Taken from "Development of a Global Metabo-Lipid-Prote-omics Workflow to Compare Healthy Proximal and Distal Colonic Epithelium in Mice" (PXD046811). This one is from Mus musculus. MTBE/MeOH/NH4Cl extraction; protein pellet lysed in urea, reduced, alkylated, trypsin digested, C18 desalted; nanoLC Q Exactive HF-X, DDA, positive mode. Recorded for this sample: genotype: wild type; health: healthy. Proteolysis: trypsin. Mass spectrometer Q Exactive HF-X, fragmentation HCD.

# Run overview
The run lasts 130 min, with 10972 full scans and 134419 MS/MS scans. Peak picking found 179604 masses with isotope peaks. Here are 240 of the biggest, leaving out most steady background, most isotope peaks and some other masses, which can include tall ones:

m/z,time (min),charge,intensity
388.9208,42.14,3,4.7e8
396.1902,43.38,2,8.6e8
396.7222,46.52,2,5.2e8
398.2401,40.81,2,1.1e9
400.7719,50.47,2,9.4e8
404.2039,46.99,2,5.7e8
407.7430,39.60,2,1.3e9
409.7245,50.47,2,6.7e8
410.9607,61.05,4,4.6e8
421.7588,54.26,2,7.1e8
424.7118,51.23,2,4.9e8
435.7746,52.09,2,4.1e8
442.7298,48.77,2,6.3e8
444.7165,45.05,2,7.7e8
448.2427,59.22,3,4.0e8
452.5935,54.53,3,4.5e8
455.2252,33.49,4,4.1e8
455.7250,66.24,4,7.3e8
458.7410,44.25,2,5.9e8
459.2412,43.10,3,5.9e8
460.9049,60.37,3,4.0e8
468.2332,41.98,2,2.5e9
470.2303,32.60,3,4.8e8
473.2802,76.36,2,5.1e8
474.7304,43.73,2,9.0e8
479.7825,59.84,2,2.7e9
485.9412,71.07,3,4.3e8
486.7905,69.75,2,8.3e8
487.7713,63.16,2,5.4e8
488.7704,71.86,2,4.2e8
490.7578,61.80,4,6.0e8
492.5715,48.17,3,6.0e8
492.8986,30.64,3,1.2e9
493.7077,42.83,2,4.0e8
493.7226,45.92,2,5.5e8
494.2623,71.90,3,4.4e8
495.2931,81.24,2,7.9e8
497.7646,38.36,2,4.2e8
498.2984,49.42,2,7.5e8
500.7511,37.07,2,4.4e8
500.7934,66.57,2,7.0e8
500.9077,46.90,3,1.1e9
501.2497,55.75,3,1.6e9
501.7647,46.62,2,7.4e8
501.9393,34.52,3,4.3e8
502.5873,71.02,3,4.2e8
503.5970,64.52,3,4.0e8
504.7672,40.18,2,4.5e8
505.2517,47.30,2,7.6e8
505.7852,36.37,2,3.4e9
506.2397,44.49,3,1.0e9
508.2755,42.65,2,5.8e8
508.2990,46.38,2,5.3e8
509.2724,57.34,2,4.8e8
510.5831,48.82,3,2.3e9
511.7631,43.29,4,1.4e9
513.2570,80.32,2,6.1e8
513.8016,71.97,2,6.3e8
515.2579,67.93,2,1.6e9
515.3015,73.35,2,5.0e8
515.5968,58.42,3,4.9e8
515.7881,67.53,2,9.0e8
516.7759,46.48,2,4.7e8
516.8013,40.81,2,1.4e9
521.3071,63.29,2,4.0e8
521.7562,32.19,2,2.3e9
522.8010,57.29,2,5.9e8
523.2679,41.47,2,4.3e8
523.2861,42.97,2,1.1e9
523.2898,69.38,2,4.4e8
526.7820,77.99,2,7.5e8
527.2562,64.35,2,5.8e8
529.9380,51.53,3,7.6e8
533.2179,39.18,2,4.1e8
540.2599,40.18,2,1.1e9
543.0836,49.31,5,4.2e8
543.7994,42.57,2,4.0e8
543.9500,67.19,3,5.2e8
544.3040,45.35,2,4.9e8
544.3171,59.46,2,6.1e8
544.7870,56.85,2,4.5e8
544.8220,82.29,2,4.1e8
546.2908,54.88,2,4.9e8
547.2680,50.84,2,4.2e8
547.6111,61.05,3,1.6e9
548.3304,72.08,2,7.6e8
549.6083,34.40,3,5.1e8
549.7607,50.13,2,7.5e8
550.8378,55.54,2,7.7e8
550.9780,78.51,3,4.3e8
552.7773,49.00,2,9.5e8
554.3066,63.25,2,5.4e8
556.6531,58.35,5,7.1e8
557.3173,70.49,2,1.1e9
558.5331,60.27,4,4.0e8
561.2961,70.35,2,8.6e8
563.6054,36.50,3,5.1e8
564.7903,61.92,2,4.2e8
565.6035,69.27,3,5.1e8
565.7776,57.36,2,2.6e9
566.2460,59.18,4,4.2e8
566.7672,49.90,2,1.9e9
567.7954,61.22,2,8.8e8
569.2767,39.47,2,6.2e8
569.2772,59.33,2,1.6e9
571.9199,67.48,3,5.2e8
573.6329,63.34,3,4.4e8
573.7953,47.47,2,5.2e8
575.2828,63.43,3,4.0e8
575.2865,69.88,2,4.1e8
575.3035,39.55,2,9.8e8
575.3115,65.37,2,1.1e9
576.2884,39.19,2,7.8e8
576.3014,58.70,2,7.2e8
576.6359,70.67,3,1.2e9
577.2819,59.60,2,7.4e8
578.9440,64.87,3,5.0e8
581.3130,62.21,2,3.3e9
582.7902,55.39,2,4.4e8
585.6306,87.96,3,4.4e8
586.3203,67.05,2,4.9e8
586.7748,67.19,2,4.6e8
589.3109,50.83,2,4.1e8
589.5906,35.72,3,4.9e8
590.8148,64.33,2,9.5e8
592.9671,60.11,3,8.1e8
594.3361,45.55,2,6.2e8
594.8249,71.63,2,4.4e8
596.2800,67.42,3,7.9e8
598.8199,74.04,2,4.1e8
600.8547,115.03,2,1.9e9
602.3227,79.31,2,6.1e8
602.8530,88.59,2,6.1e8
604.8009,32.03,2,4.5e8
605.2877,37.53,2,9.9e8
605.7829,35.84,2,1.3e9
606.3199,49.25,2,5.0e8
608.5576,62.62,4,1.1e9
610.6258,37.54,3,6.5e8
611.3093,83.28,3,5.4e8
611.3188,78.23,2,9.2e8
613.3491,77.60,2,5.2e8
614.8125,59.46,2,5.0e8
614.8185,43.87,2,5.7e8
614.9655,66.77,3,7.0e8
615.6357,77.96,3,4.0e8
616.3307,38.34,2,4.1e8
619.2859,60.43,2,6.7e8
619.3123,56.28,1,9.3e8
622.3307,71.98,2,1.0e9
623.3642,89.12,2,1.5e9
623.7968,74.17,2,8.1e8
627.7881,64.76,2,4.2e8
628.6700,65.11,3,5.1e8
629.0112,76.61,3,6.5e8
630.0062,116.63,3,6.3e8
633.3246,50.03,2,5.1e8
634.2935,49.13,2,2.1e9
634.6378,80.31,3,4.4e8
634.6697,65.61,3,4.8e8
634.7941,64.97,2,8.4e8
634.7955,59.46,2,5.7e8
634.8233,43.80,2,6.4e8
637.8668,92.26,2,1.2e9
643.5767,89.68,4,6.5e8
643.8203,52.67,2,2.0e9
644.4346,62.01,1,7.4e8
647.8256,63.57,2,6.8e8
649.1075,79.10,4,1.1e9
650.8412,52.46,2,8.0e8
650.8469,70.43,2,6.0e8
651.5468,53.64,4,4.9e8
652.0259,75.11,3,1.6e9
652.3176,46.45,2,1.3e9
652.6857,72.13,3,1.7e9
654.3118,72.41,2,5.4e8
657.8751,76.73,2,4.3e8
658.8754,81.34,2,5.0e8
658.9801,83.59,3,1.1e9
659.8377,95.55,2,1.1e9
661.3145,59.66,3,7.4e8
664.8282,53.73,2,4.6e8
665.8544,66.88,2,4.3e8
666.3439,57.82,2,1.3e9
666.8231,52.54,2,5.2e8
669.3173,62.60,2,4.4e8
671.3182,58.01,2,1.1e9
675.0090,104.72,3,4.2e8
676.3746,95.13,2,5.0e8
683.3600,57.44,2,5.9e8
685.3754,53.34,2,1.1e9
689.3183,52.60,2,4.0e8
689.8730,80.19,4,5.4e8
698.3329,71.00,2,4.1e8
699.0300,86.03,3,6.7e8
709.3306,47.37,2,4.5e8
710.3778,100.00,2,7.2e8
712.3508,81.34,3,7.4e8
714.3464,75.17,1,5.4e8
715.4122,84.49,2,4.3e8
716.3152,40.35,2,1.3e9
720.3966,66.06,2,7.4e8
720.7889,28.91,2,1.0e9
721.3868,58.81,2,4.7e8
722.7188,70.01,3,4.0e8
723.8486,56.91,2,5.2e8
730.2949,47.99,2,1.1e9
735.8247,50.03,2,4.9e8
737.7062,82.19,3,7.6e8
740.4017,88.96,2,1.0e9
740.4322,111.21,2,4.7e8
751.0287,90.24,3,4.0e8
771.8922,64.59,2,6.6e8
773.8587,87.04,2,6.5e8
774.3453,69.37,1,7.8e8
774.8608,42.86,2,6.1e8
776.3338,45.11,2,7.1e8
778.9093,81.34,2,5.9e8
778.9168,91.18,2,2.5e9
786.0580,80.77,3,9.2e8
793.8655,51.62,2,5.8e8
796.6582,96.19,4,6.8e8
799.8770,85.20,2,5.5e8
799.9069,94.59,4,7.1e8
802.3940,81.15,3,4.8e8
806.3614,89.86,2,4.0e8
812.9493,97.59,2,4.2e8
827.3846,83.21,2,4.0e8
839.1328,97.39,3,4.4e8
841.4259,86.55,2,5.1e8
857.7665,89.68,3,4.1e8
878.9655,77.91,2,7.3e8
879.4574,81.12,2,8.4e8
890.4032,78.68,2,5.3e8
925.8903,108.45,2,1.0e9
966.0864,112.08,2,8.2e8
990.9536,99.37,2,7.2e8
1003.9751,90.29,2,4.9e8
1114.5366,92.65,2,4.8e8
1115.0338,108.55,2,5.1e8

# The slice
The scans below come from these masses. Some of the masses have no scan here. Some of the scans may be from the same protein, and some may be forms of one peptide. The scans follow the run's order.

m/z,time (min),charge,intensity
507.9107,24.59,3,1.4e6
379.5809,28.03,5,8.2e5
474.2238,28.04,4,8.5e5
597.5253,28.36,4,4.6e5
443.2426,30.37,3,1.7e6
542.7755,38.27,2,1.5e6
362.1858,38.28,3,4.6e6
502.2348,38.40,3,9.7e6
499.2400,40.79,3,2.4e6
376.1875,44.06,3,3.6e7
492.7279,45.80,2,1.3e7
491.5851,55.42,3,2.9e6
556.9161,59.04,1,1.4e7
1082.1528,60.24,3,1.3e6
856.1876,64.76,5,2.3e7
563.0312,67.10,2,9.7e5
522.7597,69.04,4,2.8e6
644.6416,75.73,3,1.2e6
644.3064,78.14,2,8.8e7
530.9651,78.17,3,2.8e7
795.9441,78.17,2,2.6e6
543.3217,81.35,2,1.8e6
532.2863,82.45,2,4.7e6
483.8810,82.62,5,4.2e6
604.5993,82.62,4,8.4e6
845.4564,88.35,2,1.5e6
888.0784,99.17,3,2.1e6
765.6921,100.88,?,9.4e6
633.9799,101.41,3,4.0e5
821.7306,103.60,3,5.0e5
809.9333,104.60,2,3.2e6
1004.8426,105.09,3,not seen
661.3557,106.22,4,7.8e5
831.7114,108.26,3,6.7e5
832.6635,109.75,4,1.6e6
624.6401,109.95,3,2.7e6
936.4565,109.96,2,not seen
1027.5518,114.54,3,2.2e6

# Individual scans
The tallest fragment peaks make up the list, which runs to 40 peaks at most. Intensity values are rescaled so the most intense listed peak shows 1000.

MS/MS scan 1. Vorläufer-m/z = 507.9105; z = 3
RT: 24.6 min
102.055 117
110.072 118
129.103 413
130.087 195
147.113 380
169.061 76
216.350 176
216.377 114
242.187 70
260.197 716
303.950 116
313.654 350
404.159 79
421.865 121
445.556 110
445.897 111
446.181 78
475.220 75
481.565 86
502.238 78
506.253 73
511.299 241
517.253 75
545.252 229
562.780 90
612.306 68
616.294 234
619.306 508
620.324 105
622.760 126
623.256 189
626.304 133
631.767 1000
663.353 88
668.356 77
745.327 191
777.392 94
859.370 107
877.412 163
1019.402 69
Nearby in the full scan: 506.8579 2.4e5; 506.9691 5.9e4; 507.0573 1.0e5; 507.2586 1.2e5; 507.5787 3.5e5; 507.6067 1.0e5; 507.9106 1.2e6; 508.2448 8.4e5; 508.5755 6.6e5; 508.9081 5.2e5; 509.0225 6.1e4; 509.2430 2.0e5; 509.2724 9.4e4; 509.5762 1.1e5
Fragment assignments:
147.113: y1 +K
260.197: y2 +I
663.353: y5 +C(cam)KD
777.392: y6 +N
446.181: b3 +C(cam)RE
545.252: b4 +V
616.294: b5 +A
745.327: b6 +E
859.370: b7 +N
1019.402: b8 +C(cam)
631.767: b10 2+ +KD
129.103: y1-H2O
130.087: y1-NH3
242.187: y2-H2O
622.760: b10-H2O 2+
623.256: b10-NH3 2+
517.253: a4
502.238: prec-NH3 3+
404.159: int(C(cam)KD)
102.055: imm(E)
Assignment: C(cam)REVAENC(cam)KDIK
Match probability: 99%
Source protein: Isocitrate dehydrogenase [NAD] subunit alpha, mitochondrial (Idh3a, Q9D6R2)

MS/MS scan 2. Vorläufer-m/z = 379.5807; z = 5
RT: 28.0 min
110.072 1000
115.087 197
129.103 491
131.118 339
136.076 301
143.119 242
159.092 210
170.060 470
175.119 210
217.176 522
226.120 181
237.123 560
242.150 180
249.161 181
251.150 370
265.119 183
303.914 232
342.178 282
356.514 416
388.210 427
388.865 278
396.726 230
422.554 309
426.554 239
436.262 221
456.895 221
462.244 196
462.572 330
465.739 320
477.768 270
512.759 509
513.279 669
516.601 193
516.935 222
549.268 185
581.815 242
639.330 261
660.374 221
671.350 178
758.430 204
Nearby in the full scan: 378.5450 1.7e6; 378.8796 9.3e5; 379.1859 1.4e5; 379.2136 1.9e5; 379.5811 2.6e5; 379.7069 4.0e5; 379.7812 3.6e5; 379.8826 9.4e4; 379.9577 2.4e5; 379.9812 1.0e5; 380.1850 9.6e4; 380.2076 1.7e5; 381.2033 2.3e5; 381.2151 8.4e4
Fragment assignments:
175.119: y1 +R
477.768: y8 2+
513.279: y9 2+ +A
581.815: y10 2+ +H
388.210: y10 3+
639.330: y11 2+ +D
426.554: y11 3+
516.601: y14 3+ +GNV
110.072: imm(H)
516.935: y14 3+ iso1
Assignment: AC(cam)DGNVDHAATHISNRR
Match probability: 90%
Source protein: NEDD8 ultimate buster 1 (Nub1, P54729)

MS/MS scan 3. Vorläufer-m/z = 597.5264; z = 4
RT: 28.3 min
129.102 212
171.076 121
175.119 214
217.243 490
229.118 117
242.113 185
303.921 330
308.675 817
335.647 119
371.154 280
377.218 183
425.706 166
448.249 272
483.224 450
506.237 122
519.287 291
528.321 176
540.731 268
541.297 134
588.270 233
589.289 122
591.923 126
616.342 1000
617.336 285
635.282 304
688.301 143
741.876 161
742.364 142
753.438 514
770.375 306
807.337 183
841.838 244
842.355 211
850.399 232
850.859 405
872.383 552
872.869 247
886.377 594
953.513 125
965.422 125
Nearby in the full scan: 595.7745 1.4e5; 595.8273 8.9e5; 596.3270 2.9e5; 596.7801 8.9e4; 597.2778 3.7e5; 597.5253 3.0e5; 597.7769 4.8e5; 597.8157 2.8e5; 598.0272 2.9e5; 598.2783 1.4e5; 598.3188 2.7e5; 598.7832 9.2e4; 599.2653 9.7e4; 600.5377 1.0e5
Fragment assignments:
175.119: y1 +R
377.218: y3 +TT
448.249: y4 +A
519.287: y5 +A
616.342: y6 +P
308.675: y6 2+
741.876: y15 2+
770.375: y16 2+ +G
850.399: y17 2+ +C(cam)
688.301: b8
807.337: b17 2+
850.859: b18 2+ +S
886.377: b19 2+ +A
335.647: b8-H2O 2+
841.838: b18-H2O 2+
842.355: b18-NH3 2+
371.154: int(DSAP)
Assignment: RGGDTGSGC(cam)GPGRPEGDSAPAATTR
Match probability: 90%
Source protein: VCP nuclear cofactor family member 1 (Vcf1, A2A6P4)

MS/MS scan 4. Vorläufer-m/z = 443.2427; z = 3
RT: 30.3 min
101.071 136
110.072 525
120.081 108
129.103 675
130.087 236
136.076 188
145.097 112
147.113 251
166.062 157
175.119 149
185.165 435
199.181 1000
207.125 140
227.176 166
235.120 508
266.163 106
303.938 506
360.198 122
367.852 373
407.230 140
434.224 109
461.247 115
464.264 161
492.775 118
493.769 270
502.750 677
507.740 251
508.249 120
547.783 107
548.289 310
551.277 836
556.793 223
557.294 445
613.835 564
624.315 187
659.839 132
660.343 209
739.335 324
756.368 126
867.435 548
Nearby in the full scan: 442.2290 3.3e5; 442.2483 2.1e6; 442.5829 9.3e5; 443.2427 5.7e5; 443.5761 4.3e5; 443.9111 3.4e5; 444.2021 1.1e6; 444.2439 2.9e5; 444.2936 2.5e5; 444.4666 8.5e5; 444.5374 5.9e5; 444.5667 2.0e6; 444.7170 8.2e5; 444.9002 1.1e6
Fragment assignments:
175.119: y1 +R
360.198: y3 +AN
461.247: y4 +T
624.315: y5 +Y
739.335: y6 +D
867.435: y7 +K
434.224: y7 2+
502.750: y8 2+ +H
551.277: y9 2+ +P
367.852: y9 3+
227.176: b2 +LI
199.181: a2
207.125: int(PH-CO)
235.120: int(PH)
266.163: int(HK)
110.072: imm(H)
136.076: imm(Y)
Assignment: LIPHKDYTANR
Match probability: 99%
Source protein: Mini-chromosome maintenance complex-binding protein (Mcmbp, Q8R3C0)

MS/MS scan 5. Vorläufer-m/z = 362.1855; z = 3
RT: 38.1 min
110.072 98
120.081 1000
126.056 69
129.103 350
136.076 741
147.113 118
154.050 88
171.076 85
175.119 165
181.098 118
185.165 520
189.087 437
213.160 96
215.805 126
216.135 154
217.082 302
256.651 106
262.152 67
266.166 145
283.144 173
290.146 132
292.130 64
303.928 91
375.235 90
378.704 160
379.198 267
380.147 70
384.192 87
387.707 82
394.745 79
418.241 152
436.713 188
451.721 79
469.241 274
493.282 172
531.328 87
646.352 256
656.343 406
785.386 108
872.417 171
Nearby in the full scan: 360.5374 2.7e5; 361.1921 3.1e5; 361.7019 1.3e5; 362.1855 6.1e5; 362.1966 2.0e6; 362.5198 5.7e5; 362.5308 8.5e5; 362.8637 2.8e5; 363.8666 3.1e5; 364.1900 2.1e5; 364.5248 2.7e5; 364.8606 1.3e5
Fragment assignments:
175.119: y1 +R
290.146: y2 +D
418.241: y3 +K
531.328: y4 +L
266.166: y4 2+
646.352: y5 +D
387.707: y6 2+ +Q
469.241: y7 2+ +Y
378.704: y6-H2O 2+
379.198: y6-NH3 2+
283.144: a2
292.130: int(YQ)
120.081: imm(F)
136.076: imm(Y)
Assignment: FYQDLKDR
Match probability: 99%
Source protein: Mesencephalic astrocyte-derived neurotrophic factor (Manf, Q9CXI5)
Looks chimeric with: LVSEYMSKK (3+), giving y1 147.113, b2 213.160, y4 493.282, y5 656.343, y6 785.386, y7 872.417

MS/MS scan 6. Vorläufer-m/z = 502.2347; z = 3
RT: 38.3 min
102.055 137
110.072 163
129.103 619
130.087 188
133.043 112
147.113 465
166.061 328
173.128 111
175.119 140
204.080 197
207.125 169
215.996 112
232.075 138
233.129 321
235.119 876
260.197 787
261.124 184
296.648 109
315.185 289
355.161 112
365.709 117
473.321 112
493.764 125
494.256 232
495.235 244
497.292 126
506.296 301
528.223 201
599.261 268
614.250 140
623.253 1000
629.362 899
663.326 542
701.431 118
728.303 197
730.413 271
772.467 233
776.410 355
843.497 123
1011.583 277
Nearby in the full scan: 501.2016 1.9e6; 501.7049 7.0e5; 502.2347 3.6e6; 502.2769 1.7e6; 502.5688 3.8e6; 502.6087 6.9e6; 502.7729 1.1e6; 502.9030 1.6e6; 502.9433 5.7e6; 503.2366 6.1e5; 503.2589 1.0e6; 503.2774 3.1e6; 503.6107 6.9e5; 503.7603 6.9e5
Fragment assignments:
147.113: y1 +K
260.197: y2 +I
528.223: b4
599.261: b5 +A
728.303: b6 +E
623.253: b10 2+
129.103: y1-H2O
130.087: y1-NH3
614.250: b10-H2O 2+
102.055: imm(E)
133.043: imm(C(cam))
Assignment: C(pyrocam)REVAENC(cam)KDIK
Match probability: 35%
Source protein: Isocitrate dehydrogenase [NAD] subunit alpha, mitochondrial (Idh3a, Q9D6R2), if the peptide is right

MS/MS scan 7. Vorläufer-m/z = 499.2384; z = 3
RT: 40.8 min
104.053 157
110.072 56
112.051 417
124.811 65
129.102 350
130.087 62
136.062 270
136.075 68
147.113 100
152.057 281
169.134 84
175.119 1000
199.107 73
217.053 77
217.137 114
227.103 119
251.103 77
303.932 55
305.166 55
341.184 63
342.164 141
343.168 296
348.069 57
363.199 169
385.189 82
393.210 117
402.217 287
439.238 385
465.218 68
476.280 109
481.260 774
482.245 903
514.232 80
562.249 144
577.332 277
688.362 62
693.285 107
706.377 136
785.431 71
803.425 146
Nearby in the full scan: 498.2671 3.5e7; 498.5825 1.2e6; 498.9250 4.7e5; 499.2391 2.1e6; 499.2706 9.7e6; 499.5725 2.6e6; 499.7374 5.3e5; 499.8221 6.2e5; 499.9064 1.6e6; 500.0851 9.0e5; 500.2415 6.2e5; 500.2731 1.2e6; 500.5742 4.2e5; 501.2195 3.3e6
Fragment assignments:
175.119: y1 +R
363.199: y3 +TS
476.280: y4 +I
577.332: y5 +T
706.377: y6 +E
803.425: y7 +P
402.217: y7 2+
562.249: b6
693.285: b7 +M
688.362: y6-H2O
785.431: y7-H2O
393.210: y7-H2O 2+
343.168: b4-NH3
104.053: imm(M)
Assignment: GKSSSDMPETITSR
Match probability: 99%
Source protein: Signal peptide peptidase (Hm13, Q9D8V0)

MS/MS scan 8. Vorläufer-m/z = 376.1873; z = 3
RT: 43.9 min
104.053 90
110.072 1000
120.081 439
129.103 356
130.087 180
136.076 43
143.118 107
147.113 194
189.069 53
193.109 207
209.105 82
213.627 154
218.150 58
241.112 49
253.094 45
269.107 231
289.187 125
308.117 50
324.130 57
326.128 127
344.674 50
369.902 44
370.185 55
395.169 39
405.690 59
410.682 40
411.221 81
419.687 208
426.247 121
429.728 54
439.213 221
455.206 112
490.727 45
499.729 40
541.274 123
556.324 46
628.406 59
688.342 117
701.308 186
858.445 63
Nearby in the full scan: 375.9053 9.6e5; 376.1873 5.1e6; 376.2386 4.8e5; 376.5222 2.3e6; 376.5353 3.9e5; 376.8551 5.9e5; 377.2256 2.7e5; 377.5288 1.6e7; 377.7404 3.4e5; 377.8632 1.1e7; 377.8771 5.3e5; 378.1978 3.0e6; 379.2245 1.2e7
Fragment assignments:
147.113: y1 +K
218.150: y2 +A
289.187: y3 +A
426.247: y4 +H
213.627: y4 2+
541.274: y5 +D
688.342: y6 +F
344.674: y6 2+
858.445: y8 +GL
429.728: y8 2+
269.107: b2 +HM
326.128: b3 +G
439.213: b4 +L
701.308: b6 +FD
419.687: b7 2+ +H
455.206: b8 2+ +A
490.727: b9 2+ +A
129.103: y1-H2O
130.087: y1-NH3
308.117: b3-H2O
410.682: b7-H2O 2+
241.112: a2
411.221: a4
370.185: prec-H2O 3+
189.069: int(MG)
209.105: int(HA)
253.094: int(DH)
324.130: int(DHA)
395.169: int(DHAA)
104.053: imm(M)
110.072: imm(H)
120.081: imm(F)
Assignment: HMGLFDHAAK
Match probability: 99%
Source protein: Isocitrate dehydrogenase [NAD] subunit alpha, mitochondrial (Idh3a, Q9D6R2)

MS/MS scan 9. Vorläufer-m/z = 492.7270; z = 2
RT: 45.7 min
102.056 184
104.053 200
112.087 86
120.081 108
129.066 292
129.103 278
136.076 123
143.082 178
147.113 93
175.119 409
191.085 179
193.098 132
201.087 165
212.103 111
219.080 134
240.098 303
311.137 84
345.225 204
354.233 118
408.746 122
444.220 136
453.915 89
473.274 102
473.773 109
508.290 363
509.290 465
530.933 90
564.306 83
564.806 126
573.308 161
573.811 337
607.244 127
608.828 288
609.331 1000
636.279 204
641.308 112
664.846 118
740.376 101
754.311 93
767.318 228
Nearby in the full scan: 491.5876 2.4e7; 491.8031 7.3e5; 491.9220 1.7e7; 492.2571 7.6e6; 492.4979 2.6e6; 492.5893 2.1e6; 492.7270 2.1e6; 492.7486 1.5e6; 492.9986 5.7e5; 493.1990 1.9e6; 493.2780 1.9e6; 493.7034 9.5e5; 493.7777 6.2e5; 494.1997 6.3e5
Fragment assignments:
175.119: y1 +R
345.225: y3 +AV
508.290: y4 +Y
609.331: y5 +T
740.376: y6 +M
102.056: a1
104.053: imm(M)
112.087: imm(R-NH3)
136.076: imm(Y)
Assignment: EDMTYAVR
Match probability: 99%
Source protein: Serine/arginine-rich splicing factor 1 (Srsf1, Q6PDM2)

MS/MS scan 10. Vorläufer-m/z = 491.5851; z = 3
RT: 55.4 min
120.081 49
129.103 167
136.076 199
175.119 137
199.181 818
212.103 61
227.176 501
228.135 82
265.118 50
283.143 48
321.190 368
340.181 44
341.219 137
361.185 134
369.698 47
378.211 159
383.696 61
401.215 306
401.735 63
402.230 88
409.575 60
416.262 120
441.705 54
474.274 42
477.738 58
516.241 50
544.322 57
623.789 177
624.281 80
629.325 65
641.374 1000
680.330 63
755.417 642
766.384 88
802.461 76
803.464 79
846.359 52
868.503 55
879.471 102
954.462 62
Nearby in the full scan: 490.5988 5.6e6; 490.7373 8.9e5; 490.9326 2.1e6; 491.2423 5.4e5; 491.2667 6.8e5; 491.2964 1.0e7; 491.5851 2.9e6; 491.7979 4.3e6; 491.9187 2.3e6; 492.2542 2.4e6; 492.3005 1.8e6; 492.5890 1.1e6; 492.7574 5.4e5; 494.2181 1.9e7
Fragment assignments:
175.119: y1 +R
401.215: y3 +PE
516.241: y4 +D
629.325: y5 +L
766.384: y6 +H
383.696: y6 2+
954.462: y8 +ST
477.738: y8 2+
623.789: y10 2+ +YE
680.330: y11 2+ +L
227.176: b2 +IL
199.181: a2
136.076: imm(Y)
Assignment: ILYESTHLDPER
Match probability: 99%
Source protein: Cytochrome c oxidase assembly protein COX20, mitochondrial (Cox20, Q9D7J4)
Looks chimeric with: LLNPQGAIR (2+), giving b3 341.219, y4 416.262, y5 544.322, y6 641.374, y7 755.417, y8 868.503

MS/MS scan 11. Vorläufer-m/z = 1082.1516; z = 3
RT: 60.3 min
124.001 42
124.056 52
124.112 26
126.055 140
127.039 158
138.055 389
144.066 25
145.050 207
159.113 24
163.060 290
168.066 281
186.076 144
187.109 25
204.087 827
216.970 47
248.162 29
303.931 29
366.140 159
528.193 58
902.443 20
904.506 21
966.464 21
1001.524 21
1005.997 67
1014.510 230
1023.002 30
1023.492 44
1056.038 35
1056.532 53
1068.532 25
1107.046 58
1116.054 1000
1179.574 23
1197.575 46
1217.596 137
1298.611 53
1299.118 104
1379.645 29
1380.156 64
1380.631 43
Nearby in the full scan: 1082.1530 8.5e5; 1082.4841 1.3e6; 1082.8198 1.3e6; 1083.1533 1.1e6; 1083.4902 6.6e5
Fragment assignments: -
Assignment: unidentified

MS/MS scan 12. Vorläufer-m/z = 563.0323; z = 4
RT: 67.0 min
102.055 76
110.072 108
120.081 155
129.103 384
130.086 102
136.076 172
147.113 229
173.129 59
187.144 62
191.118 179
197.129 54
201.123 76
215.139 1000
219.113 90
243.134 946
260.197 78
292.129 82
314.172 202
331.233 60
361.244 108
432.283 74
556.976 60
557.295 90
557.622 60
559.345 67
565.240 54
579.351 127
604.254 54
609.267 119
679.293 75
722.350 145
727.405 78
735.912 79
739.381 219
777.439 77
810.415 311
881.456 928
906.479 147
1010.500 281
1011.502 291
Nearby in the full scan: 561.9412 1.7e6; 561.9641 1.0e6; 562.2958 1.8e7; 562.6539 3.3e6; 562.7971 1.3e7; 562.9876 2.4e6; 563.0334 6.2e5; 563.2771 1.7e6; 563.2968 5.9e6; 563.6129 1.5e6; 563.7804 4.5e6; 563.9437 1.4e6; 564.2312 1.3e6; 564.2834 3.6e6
Fragment assignments:
147.113: y1 +K
260.197: y2 +I
361.244: y3 +T
432.283: y4 +A
579.351: y5 +F
739.381: y6 +C(cam)
810.415: y7 +A
881.456: y8 +A
1010.500: y9 +E
129.103: y1-H2O
130.086: y1-NH3
722.350: y6-NH3
314.172: int(IEA)
102.055: imm(E)
110.072: imm(H)
120.081: imm(F)
1011.502: y9 iso1
Assignment: HM(ox)GLFDHAAKIEAAC(cam)FATIK selected as M+2
Match probability: 85%
Source protein: Isocitrate dehydrogenase [NAD] subunit alpha, mitochondrial (Idh3a, Q9D6R2)

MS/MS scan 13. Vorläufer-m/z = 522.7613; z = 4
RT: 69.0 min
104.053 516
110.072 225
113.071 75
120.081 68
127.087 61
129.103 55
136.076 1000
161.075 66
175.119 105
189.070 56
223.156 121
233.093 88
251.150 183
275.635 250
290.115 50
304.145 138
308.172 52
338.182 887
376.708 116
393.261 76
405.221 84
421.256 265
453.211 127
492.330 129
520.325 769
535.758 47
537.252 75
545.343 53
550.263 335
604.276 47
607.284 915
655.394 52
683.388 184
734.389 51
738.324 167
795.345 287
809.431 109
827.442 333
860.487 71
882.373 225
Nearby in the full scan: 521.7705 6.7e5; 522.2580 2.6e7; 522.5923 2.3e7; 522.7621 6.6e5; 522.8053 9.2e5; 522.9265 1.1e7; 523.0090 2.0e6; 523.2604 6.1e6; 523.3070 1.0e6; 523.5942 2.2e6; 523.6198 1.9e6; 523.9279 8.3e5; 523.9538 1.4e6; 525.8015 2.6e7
Fragment assignments:
175.119: y1 +R
734.389: y6
535.758: b10 2+
604.276: b11 2+ +H
104.053: imm(M)
110.072: imm(H)
120.081: imm(F)
Assignment: RANDADKAPMHFMVDTLR
Match probability: 60%
Source protein: Serine hydrolase-like protein (Serhl, Q9EPB5), if the peptide is right
Looks chimeric with: HIGLVYSGMGPDYR (3+), giving b2 251.150, b3 308.172, y2 338.182, b4 421.256, y3 453.211, b5 520.325, y4 550.263, y5 607.284, b6 683.388, y6 738.324, y7 795.345, b8 827.442, y8 882.373

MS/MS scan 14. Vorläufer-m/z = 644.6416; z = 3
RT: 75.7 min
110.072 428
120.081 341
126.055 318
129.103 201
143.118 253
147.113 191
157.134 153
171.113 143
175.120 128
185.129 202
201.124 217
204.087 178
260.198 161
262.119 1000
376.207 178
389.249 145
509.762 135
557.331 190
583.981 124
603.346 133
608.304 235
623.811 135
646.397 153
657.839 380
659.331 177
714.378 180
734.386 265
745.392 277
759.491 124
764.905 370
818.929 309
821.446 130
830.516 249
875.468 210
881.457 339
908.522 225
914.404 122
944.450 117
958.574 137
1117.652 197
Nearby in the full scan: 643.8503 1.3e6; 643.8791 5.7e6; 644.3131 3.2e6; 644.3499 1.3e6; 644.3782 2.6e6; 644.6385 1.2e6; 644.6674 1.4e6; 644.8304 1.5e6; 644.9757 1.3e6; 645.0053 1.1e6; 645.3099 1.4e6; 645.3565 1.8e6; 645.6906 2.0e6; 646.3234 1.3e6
Fragment assignments:
175.120: y1 +R
389.249: y3 +TL
603.346: y5 +VD
734.386: y6 +M
881.457: y7 +F
509.762: y8 2+ +H
623.811: y10 2+ +PM
659.331: y11 2+ +A
914.404: b9
714.378: y12-H2O 2+
110.072: imm(H)
120.081: imm(F)
Assignment: ANDADKAPMHFMVDTLR
Match probability: 99%
Source protein: Serine hydrolase-like protein (Serhl, Q9EPB5)

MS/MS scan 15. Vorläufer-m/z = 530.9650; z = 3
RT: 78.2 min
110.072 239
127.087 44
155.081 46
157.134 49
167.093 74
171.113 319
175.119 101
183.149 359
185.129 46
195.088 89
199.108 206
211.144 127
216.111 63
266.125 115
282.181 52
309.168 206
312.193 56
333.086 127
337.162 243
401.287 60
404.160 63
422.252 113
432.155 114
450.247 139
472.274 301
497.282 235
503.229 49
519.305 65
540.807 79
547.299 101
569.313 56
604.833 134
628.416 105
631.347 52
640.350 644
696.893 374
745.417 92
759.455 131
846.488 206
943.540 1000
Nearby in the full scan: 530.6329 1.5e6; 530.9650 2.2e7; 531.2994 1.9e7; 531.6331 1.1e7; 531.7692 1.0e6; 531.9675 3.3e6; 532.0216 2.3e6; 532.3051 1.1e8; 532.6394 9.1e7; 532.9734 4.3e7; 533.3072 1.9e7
Fragment assignments:
175.119: y1 +R
401.287: y3 +LL
628.416: y5 +NL
759.455: y6 +M
846.488: y7 +S
943.540: y8 +P
472.274: y8 2+
540.807: y9 2+ +H
569.313: y10 2+ +G
604.833: y11 2+ +A
640.350: y12 2+ +A
696.893: y13 2+ +I
745.417: y14 2+ +P
497.282: y14 3+
199.108: b2 +TP
312.193: b3 +I
631.347: y12-H2O 2+
171.113: a2
157.134: int(IA-CO)
167.093: int(GH-CO)
183.149: int(PI-CO)
185.129: int(IA)
195.088: int(GH)
211.144: int(PI)
266.125: int(AGH)
282.181: int(PIA)
337.162: int(AAGH)
547.299: int(PIAAGH)
110.072: imm(H)
Assignment: TPIAAGHPSMNLLLR
Match probability: 99%
Source protein: Isocitrate dehydrogenase [NAD] subunit alpha, mitochondrial (Idh3a, Q9D6R2)

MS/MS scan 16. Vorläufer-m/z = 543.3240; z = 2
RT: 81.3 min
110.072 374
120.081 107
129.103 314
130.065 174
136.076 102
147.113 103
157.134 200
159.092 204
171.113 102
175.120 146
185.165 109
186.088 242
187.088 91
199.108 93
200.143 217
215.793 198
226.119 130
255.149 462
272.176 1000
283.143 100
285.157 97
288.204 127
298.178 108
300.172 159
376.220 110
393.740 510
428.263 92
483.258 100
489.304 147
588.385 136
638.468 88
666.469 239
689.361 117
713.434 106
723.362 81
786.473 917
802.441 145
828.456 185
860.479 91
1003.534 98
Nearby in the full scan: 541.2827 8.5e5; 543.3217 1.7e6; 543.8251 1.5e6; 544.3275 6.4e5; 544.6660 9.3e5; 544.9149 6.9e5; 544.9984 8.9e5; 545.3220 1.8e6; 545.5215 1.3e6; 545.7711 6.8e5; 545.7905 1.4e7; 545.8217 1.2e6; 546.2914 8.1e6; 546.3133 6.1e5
Fragment assignments:
147.113: y1 +K
376.220: y4 +AAS
489.304: y5 +I
786.473: y8 +PTV
393.740: y8 2+
300.172: b2 +WL
129.103: y1-H2O
272.176: a2
298.178: int(PTV)
159.092: imm(W)
Assignment: WLPTVIAASK
Match probability: 90%
Source protein: Ubiquitin-like modifier-activating enzyme ATG7 (Atg7, Q9D906)

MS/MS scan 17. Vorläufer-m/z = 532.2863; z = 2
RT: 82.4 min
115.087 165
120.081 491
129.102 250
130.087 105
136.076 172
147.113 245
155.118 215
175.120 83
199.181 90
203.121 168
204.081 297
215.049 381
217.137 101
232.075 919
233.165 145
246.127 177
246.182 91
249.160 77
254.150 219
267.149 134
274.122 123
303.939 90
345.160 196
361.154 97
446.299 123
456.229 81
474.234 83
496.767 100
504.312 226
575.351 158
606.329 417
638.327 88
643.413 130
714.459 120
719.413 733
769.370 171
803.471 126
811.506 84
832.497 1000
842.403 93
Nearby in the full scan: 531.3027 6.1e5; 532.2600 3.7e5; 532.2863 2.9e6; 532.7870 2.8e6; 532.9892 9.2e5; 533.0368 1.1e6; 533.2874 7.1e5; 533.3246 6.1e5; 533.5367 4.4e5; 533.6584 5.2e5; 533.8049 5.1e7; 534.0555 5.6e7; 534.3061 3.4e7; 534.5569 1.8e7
Fragment assignments:
147.113: y1 +K
246.182: y2 +V
446.299: y4 +SL
606.329: y5 +C(cam)
719.413: y6 +L
832.497: y7 +L
496.767: y8 2+ +C(cam)
232.075: b2 +AC(cam)
345.160: b3 +L
129.102: y1-H2O
130.087: y1-NH3
204.081: a2
246.127: int(C(cam)L-CO)
274.122: int(C(cam)L)
361.154: int(LC(cam)S)
Assignment: AC(cam)LLC(cam)SLVK
Match probability: 99%
Source protein: Transcription elongation factor SPT4-A (Supt4h1a, P63271) (or a close relative)

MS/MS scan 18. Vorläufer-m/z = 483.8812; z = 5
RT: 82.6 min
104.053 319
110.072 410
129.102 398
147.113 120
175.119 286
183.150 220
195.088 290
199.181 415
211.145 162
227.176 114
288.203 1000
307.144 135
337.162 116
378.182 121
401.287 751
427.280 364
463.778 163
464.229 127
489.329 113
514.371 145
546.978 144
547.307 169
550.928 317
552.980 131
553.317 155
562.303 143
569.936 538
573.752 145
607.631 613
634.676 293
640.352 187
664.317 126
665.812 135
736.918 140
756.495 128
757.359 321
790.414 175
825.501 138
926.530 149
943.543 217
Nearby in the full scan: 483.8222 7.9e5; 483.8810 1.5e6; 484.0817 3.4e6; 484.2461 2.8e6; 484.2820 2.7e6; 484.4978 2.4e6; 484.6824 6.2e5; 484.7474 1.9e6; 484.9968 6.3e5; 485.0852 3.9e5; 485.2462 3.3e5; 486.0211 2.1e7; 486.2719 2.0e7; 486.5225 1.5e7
Relative to scan 15, the neutral mass is about 824.50 Da heavier. Recurring here: scan 15's y1, y3, y8 and y12 2+.
Fragment assignments:
175.119: y1 +R
288.203: y2 +L
401.287: y3 +L
514.371: y4 +L
943.543: y8
640.352: y12 2+
825.501: b8
463.778: b9 2+ +T
736.918: b15 2+
552.980: b17 3+ +PS
634.676: b19 3+ +MN
183.150: int(PL-CO)
195.088: int(GH)
199.181: int(LL-CO)
211.145: int(PL)
227.176: int(LL)
337.162: int(AAGH)
104.053: imm(M)
110.072: imm(H)
553.317: b17 3+ iso1
Assignment: MGLKGPLKTPIAAGHPSMNLLLR
Match probability: 90%
Source protein: Isocitrate dehydrogenase [NAD] subunit alpha, mitochondrial (Idh3a, Q9D6R2)

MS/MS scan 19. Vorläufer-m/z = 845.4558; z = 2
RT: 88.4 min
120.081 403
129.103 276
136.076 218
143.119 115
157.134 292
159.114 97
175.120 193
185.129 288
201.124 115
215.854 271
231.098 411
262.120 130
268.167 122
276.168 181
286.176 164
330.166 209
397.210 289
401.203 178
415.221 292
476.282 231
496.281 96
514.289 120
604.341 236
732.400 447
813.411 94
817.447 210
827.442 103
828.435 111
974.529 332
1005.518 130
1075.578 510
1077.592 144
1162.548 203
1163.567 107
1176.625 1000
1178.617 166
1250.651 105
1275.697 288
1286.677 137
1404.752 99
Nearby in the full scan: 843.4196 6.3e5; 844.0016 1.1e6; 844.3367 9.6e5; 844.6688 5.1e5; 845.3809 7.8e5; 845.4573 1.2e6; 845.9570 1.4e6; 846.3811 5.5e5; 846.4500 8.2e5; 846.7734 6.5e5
Fragment assignments:
175.120: y1 +R
276.168: y2 +T
476.282: y4 +SL
604.341: y5 +Q
732.400: y6 +Q
974.529: y8 +EL
1075.578: y9 +T
1176.625: y10 +T
1275.697: y11 +V
1404.752: y12 +E
185.129: b2 +AI
286.176: b3 +T
415.221: b4 +E
514.289: b5 +V
268.167: b3-H2O
397.210: b4-H2O
496.281: b5-H2O
157.134: a2
201.124: int(VT)
231.098: int(TE)
330.166: int(TEV)
Assignment: AITEVTTELQQSLTR
Match probability: 99%
Source protein: FERM, ARHGEF and pleckstrin domain-containing protein 2 (Farp2, Q91VS8)

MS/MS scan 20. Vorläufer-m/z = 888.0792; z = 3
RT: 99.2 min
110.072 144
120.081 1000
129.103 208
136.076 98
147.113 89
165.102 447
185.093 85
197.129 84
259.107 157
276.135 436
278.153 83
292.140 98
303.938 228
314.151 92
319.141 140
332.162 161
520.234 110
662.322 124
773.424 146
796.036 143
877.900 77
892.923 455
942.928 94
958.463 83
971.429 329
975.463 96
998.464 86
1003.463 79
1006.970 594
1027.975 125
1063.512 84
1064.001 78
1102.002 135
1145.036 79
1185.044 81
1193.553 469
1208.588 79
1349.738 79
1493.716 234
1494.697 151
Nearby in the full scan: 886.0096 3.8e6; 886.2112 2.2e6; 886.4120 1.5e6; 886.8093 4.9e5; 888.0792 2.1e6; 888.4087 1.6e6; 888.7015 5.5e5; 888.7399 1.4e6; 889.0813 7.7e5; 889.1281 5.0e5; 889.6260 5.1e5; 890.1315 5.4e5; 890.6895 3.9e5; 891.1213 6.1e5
Fragment assignments:
1493.716: y13
892.923: y16 2+ +PGH
1006.970: y18 2+ +PM
1063.512: y19 2+ +I
319.141: b3 +GFN
998.464: y18-NH3 2+
292.140: int(PGH)
314.151: int(MSI-H2O)
332.162: int(MSI)
520.234: int(PMPGH)
110.072: imm(H)
120.081: imm(F)
Assignment: GFNMSIPMPGHPVNFSDVTMEQAR
Match probability: 60%
Source protein: Ubiquitin-like modifier-activating enzyme ATG7 (Atg7, Q9D906), if the peptide is right

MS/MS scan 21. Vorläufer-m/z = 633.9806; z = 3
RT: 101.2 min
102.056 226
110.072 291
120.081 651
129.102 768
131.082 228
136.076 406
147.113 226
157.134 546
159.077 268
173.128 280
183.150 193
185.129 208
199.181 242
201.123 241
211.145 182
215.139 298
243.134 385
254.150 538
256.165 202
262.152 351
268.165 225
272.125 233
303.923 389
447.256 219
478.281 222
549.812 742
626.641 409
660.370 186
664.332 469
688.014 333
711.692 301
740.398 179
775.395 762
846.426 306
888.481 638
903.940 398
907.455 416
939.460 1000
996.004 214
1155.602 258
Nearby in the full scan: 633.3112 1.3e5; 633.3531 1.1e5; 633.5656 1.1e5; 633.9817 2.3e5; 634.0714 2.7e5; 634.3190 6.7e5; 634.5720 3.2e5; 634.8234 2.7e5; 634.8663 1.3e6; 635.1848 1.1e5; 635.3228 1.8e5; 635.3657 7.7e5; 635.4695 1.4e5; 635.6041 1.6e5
Fragment assignments:
147.113: y1 +K
740.398: y6
478.281: b4
129.102: y1-H2O
102.056: imm(E)
110.072: imm(H)
120.081: imm(F)
136.076: imm(Y)
Assignment: HLNLIEC(cam)DYFGLEFK selected as M+2
Match probability: 45%
Source protein: FERM, ARHGEF and pleckstrin domain-containing protein 2 (Farp2, Q91VS8), if the peptide is right

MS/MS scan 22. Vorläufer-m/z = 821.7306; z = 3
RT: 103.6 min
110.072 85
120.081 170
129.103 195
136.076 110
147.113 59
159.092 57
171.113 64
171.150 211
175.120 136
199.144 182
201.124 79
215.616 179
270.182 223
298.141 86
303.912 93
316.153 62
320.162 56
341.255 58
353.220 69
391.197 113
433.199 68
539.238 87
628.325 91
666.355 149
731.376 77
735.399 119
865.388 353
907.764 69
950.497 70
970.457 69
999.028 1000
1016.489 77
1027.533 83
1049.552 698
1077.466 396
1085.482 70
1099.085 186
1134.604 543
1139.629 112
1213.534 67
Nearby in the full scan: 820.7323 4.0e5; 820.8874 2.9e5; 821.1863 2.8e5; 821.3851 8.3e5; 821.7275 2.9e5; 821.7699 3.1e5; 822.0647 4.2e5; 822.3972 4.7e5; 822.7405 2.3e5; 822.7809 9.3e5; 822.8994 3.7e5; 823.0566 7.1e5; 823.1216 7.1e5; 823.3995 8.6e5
Fragment assignments:
175.120: y1 +R
865.388: y7
433.199: y7 2+
1077.466: y9 +PD
539.238: y9 2+
731.376: b6
1016.489: b9 +PGM
298.141: b3-CH4SO
120.081: imm(F)
Assignment: M(ox)VDQKLPGMIGSLPDPFGEEMR
Match probability: 50%
Competing matches: MVDQKLPGM(ox)IGSLPDPFGEEMR (5%)
Same sequence; the site is what is uncertain.
Source protein: Acid ceramidase (Asah1, Q9WV54), if the peptide is right

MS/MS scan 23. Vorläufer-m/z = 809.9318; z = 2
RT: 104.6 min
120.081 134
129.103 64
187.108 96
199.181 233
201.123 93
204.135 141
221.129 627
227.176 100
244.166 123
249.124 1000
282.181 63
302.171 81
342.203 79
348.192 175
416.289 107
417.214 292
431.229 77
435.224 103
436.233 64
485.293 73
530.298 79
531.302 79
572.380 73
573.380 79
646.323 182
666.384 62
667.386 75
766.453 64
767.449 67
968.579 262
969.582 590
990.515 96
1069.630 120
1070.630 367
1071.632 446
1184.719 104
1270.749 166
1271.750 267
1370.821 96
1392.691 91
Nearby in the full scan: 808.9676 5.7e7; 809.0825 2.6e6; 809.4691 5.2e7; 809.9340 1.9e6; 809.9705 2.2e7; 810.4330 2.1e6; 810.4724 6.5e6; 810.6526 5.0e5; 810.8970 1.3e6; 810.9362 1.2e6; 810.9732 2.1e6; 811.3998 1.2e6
Fragment assignments:
244.166: y2 +PK
990.515: y8
1392.691: y12
227.176: b2 +LL
342.203: b3 +D
129.103: y1-H2O
199.181: a2
120.081: imm(F)
Assignment: LLDSTVELFDIEPK
Match probability: 90%
Source protein: FERM, ARHGEF and pleckstrin domain-containing protein 2 (Farp2, Q91VS8)

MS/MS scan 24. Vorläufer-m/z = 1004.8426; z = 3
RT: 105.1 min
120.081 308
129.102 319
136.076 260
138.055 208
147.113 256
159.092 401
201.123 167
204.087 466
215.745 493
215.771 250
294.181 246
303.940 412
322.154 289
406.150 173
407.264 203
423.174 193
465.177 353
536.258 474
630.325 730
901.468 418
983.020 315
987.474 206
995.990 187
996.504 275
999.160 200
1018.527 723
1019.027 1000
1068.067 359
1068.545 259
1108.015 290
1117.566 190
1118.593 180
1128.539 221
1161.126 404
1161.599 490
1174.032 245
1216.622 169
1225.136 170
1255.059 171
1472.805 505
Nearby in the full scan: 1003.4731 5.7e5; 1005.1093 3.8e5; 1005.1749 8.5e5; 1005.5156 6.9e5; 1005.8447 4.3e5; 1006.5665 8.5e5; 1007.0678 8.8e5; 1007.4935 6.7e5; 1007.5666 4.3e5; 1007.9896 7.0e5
Fragment assignments:
147.113: y1 +K
294.181: y2 +F
407.264: y3 +L
901.468: y16 2+
1018.527: y18 2+ +PH
1068.067: y19 2+ +V
1225.136: y22 2+ +QSV
465.177: b3 +WYD
129.102: y1-H2O
1216.622: y22-NH3 2+
322.154: a2
999.160: prec-NH3 3+
120.081: imm(F)
136.076: imm(Y)
159.092: imm(W)
1019.027: y18 2+ iso1
Assignment: WYDVQSVVPHPGSRPDSLEDDLILFK
Match probability: 90%
Source protein: Complement factor D (Cfd, P03953)

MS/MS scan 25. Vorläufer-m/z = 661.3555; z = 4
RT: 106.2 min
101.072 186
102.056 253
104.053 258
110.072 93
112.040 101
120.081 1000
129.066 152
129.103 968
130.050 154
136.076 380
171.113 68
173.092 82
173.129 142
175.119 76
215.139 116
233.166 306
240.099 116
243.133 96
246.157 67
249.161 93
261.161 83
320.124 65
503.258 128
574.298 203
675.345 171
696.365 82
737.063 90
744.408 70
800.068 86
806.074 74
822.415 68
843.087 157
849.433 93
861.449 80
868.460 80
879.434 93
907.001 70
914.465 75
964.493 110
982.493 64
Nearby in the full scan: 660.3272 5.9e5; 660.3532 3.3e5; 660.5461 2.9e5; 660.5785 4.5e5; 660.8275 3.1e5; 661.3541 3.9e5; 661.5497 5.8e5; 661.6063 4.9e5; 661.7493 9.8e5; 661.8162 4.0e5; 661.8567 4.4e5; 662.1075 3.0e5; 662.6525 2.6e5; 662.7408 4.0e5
Fragment assignments:
175.119: y1 +R
246.157: y2 +A
503.258: y4 +QE
574.298: y5 +A
675.345: y6 +T
822.415: y7 +F
879.434: y8 +G
243.133: b2 +EL
696.365: b12-H2O 2+
102.056: a1
215.139: a2
171.113: int(LG)
173.092: int(TA)
101.072: imm(Q)
110.072: imm(H)
120.081: imm(F)
136.076: imm(Y)
Assignment: ELYIDPSKVHNLLQLGFTAQEAR
Match probability: 90%
Source protein: NEDD8 ultimate buster 1 (Nub1, P54729)

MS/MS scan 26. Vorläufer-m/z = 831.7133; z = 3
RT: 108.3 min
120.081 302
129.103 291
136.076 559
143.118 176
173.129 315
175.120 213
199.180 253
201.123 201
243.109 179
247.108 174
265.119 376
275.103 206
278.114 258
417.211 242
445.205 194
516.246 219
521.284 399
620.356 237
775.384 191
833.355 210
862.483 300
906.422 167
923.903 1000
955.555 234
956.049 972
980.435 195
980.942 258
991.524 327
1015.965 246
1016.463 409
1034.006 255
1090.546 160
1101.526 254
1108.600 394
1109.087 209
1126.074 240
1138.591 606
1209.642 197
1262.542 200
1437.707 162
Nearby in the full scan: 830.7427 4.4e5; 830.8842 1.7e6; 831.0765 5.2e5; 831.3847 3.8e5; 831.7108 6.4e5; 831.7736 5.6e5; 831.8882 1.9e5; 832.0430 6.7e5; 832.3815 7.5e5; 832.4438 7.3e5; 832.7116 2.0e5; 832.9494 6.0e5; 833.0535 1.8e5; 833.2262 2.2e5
Fragment assignments:
923.903: y14 2+
980.435: y15 2+ +L
1015.965: y16 2+ +A
129.103: y1-H2O
275.103: b2-H2O
445.205: b4-H2O
516.246: b5-H2O
265.119: a2
120.081: imm(F)
136.076: imm(Y)
980.942: y15 2+ iso1
1016.463: y16 2+ iso1
Assignment: EYGIALPC(cam)LLDADRYFC(cam)EC(cam)K
Match probability: 60%
Source protein: NEDD8 ultimate buster 1 (Nub1, P54729), if the peptide is right
Looks chimeric with: LLNNAFEELVAFQR (2+), giving y1 175.120, y4 521.284, y5 620.356, y7 862.483, y8 991.524, y9 1138.591, y12 1437.707

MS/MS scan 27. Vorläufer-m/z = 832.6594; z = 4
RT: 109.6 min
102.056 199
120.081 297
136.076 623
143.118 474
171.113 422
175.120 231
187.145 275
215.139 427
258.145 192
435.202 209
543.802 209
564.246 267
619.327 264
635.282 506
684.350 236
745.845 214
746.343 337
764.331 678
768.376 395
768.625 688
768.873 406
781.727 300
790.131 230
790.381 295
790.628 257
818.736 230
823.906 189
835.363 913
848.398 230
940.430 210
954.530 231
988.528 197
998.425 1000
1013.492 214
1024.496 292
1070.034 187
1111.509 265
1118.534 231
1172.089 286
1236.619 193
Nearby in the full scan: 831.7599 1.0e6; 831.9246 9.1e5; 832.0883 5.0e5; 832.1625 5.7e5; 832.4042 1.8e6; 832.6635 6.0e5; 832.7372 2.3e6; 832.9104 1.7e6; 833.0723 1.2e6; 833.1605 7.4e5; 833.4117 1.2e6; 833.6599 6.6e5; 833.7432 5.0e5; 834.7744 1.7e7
Fragment assignments:
175.120: y1 +R
988.528: y8
1013.492: y17 2+
1070.034: y18 2+ +L
1172.089: y20 2+ +GF
781.727: y20 3+
768.376: y26 4+
790.131: y27 4+ +S
171.113: b2 +AV
258.145: b3 +S
1024.496: b10-H2O
143.118: a2
102.056: imm(E)
120.081: imm(F)
768.625: y26 4+ iso1
768.873: y26 4+ iso2
790.381: y27 4+ iso1
790.628: y27 4+ iso2
Assignment: AVSPEEMLQGFLNNNSHLDKDC(cam)GELILQR
Match probability: 90%
Source protein: Serine hydrolase-like protein (Serhl, Q9EPB5)

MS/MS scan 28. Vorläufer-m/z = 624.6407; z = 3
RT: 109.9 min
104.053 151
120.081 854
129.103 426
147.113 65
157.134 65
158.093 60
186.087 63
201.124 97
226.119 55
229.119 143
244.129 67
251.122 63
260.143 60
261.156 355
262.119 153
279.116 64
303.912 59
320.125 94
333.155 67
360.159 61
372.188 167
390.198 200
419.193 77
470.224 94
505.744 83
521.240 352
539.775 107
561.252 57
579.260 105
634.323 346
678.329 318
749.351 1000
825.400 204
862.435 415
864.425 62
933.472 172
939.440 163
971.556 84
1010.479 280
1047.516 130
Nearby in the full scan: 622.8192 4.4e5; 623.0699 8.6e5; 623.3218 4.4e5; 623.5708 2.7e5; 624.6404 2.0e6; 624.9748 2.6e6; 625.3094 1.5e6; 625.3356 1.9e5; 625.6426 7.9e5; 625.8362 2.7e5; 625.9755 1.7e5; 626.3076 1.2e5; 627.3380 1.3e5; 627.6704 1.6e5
Fragment assignments:
147.113: y1 +K
261.156: y2 +N
390.198: y3 +E
521.240: y4 +M
634.323: y5 +L
749.351: y6 +D
862.435: y7 +L
933.472: y8 +A
1047.516: y9 +N
260.143: b2 +MK
579.260: b5 +GFD
678.329: b6 +V
825.400: b7 +F
939.440: b8 +N
470.224: b8 2+
1010.479: b9 +A
505.744: b9 2+
129.103: y1-H2O
244.129: y2-NH3
372.188: y3-H2O
561.252: b5-H2O
158.093: int(NA-CO)
186.087: int(NA)
201.124: int(LD-CO)
229.119: int(LD)
262.119: int(FN)
320.125: int(GFD)
333.155: int(FNA)
360.159: int(DLM)
419.193: int(GFDV)
104.053: imm(M)
120.081: imm(F)
Assignment: MKGFDVFNALDLMENK
Match probability: 99%
Source protein: Glycylpeptide N-tetradecanoyltransferase 1 (Nmt1, O70310)

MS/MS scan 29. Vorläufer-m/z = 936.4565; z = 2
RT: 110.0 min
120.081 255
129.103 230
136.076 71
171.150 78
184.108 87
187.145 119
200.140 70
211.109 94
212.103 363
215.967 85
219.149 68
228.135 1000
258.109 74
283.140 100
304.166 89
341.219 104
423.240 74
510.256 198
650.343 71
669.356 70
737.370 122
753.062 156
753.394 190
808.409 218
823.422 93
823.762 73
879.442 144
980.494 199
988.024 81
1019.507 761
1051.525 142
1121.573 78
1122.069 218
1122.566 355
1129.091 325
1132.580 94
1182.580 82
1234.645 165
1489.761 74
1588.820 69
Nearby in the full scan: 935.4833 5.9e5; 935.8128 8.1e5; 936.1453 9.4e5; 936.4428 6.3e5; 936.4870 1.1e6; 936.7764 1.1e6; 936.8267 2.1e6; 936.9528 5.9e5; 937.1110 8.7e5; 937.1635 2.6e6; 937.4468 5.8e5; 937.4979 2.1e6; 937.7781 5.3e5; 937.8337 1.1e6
Fragment assignments:
129.103: y1-H2O
120.081: imm(F)
Assignment: MKGFDVFNALDLMENK
Match probability: 60%
Source protein: Glycylpeptide N-tetradecanoyltransferase 1 (Nmt1, O70310), if the peptide is right
Looks chimeric with: EKLC(cam)YVALDFEQEMATAASSSSLEK (3+), giving y7 737.370, y8 808.409, y9 879.442, y10 980.494, y11 1051.525

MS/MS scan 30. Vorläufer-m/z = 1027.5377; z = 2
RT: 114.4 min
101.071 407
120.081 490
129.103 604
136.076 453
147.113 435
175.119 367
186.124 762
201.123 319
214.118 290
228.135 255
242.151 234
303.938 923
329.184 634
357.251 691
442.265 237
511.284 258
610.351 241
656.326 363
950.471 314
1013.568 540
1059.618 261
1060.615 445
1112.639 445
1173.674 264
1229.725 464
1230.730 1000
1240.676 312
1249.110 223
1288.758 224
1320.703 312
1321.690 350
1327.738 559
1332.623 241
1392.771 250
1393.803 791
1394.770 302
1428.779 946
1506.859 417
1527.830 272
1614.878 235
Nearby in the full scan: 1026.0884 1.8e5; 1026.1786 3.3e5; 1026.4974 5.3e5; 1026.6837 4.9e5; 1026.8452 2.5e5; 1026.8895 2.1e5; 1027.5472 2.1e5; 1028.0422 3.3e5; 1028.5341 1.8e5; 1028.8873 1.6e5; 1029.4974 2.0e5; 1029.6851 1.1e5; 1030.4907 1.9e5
Fragment assignments:
147.113: y1 +K
357.251: y3 +PL
1060.615: y10
1173.674: y11 +L
1230.730: y12 +G
1506.859: y14 +LY
129.103: y1-H2O
214.118: int(AAA)
242.151: int(GAL)
329.184: int(SGAL)
120.081: imm(F)
136.076: imm(Y)
Assignment: MGGSSGALYGLFLTAAAQ(deam)PLK
Match probability: 70%
Source protein: Triokinase/FMN cyclase (Tkfc, Q8VC30), if the peptide is right

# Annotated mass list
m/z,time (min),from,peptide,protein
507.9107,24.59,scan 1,C(cam)REVAENC(cam)KDIK,Idh3a
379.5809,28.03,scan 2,AC(cam)DGNVDHAATHISNRR,Nub1
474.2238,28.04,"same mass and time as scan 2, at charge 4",AC(cam)DGNVDHAATHISNRR,Nub1
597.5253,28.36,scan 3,RGGDTGSGC(cam)GPGRPEGDSAPAATTR,Vcf1
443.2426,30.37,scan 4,LIPHKDYTANR,Mcmbp
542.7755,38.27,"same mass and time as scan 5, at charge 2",FYQDLKDR,Manf
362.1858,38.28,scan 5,FYQDLKDR,Manf
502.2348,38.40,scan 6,C(pyrocam)REVAENC(cam)KDIK (only a guess),"Idh3a, if the peptide is right"
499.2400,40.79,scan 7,GKSSSDMPETITSR,Hm13
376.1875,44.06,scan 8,HMGLFDHAAK,Idh3a
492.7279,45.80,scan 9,EDMTYAVR,Srsf1
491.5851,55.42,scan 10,ILYESTHLDPER,Cox20
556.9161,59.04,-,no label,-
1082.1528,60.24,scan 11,no label,-
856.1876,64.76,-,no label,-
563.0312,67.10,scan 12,HM(ox)GLFDHAAKIEAAC(cam)FATIK selected as M+2,Idh3a
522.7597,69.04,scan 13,RANDADKAPMHFMVDTLR (uncertain),"Serhl, if the peptide is right"
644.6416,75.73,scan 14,ANDADKAPMHFMVDTLR,Serhl
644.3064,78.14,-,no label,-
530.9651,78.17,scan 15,TPIAAGHPSMNLLLR,Idh3a
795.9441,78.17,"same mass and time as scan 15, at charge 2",TPIAAGHPSMNLLLR,Idh3a
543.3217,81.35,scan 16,WLPTVIAASK,Atg7
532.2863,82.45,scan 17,AC(cam)LLC(cam)SLVK,Supt4h1a (or a close relative)
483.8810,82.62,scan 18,MGLKGPLKTPIAAGHPSMNLLLR,Idh3a
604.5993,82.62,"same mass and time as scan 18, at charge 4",MGLKGPLKTPIAAGHPSMNLLLR,Idh3a
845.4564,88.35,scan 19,AITEVTTELQQSLTR,Farp2
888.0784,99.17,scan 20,GFNMSIPMPGHPVNFSDVTMEQAR (uncertain),"Atg7, if the peptide is right"
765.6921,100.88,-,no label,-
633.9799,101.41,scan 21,HLNLIEC(cam)DYFGLEFK selected as M+2 (only a guess),"Farp2, if the peptide is right"
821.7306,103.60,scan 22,M(ox)VDQKLPGMIGSLPDPFGEEMR (uncertain),"Asah1, if the peptide is right"
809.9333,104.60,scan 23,LLDSTVELFDIEPK,Farp2
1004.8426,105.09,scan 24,WYDVQSVVPHPGSRPDSLEDDLILFK,Cfd
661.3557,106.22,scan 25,ELYIDPSKVHNLLQLGFTAQEAR,Nub1
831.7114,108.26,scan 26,EYGIALPC(cam)LLDADRYFC(cam)EC(cam)K (uncertain),"Nub1, if the peptide is right"
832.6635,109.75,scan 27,AVSPEEMLQGFLNNNSHLDKDC(cam)GELILQR,Serhl
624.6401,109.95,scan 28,MKGFDVFNALDLMENK,Nmt1
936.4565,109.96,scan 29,MKGFDVFNALDLMENK (uncertain),"Nmt1, if the peptide is right"
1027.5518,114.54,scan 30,MGGSSGALYGLFLTAAAQ(deam)PLK (uncertain),"Tkfc, if the peptide is right"

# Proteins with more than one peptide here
- Scans 1, 8, 12, 15 and 18: 5 peptides of Isocitrate dehydrogenase [NAD] subunit alpha, mitochondrial (Idh3a, Q9D6R2). These scans cover residues 93-115, 215-226 and 317-336 of its 366 residues. Scan 6 may belong here too.
- Scans 2 and 25: 2 peptides of NEDD8 ultimate buster 1 (Nub1, P54729). These scans cover residues 371-393 and 398-414 of its 614 residues. Scan 26 may belong here too.
- Scans 14 and 27: 2 peptides of Serine hydrolase-like protein (Serhl, Q9EPB5). These scans cover residues 164-192 and 250-266 of its 311 residues. Scan 13 may belong here too.
- Scans 19 and 23: 2 peptides of FERM, ARHGEF and pleckstrin domain-containing protein 2 (Farp2, Q91VS8). These scans cover residues 50-63 and 718-732 of its 1065 residues. Scan 21 may belong here too.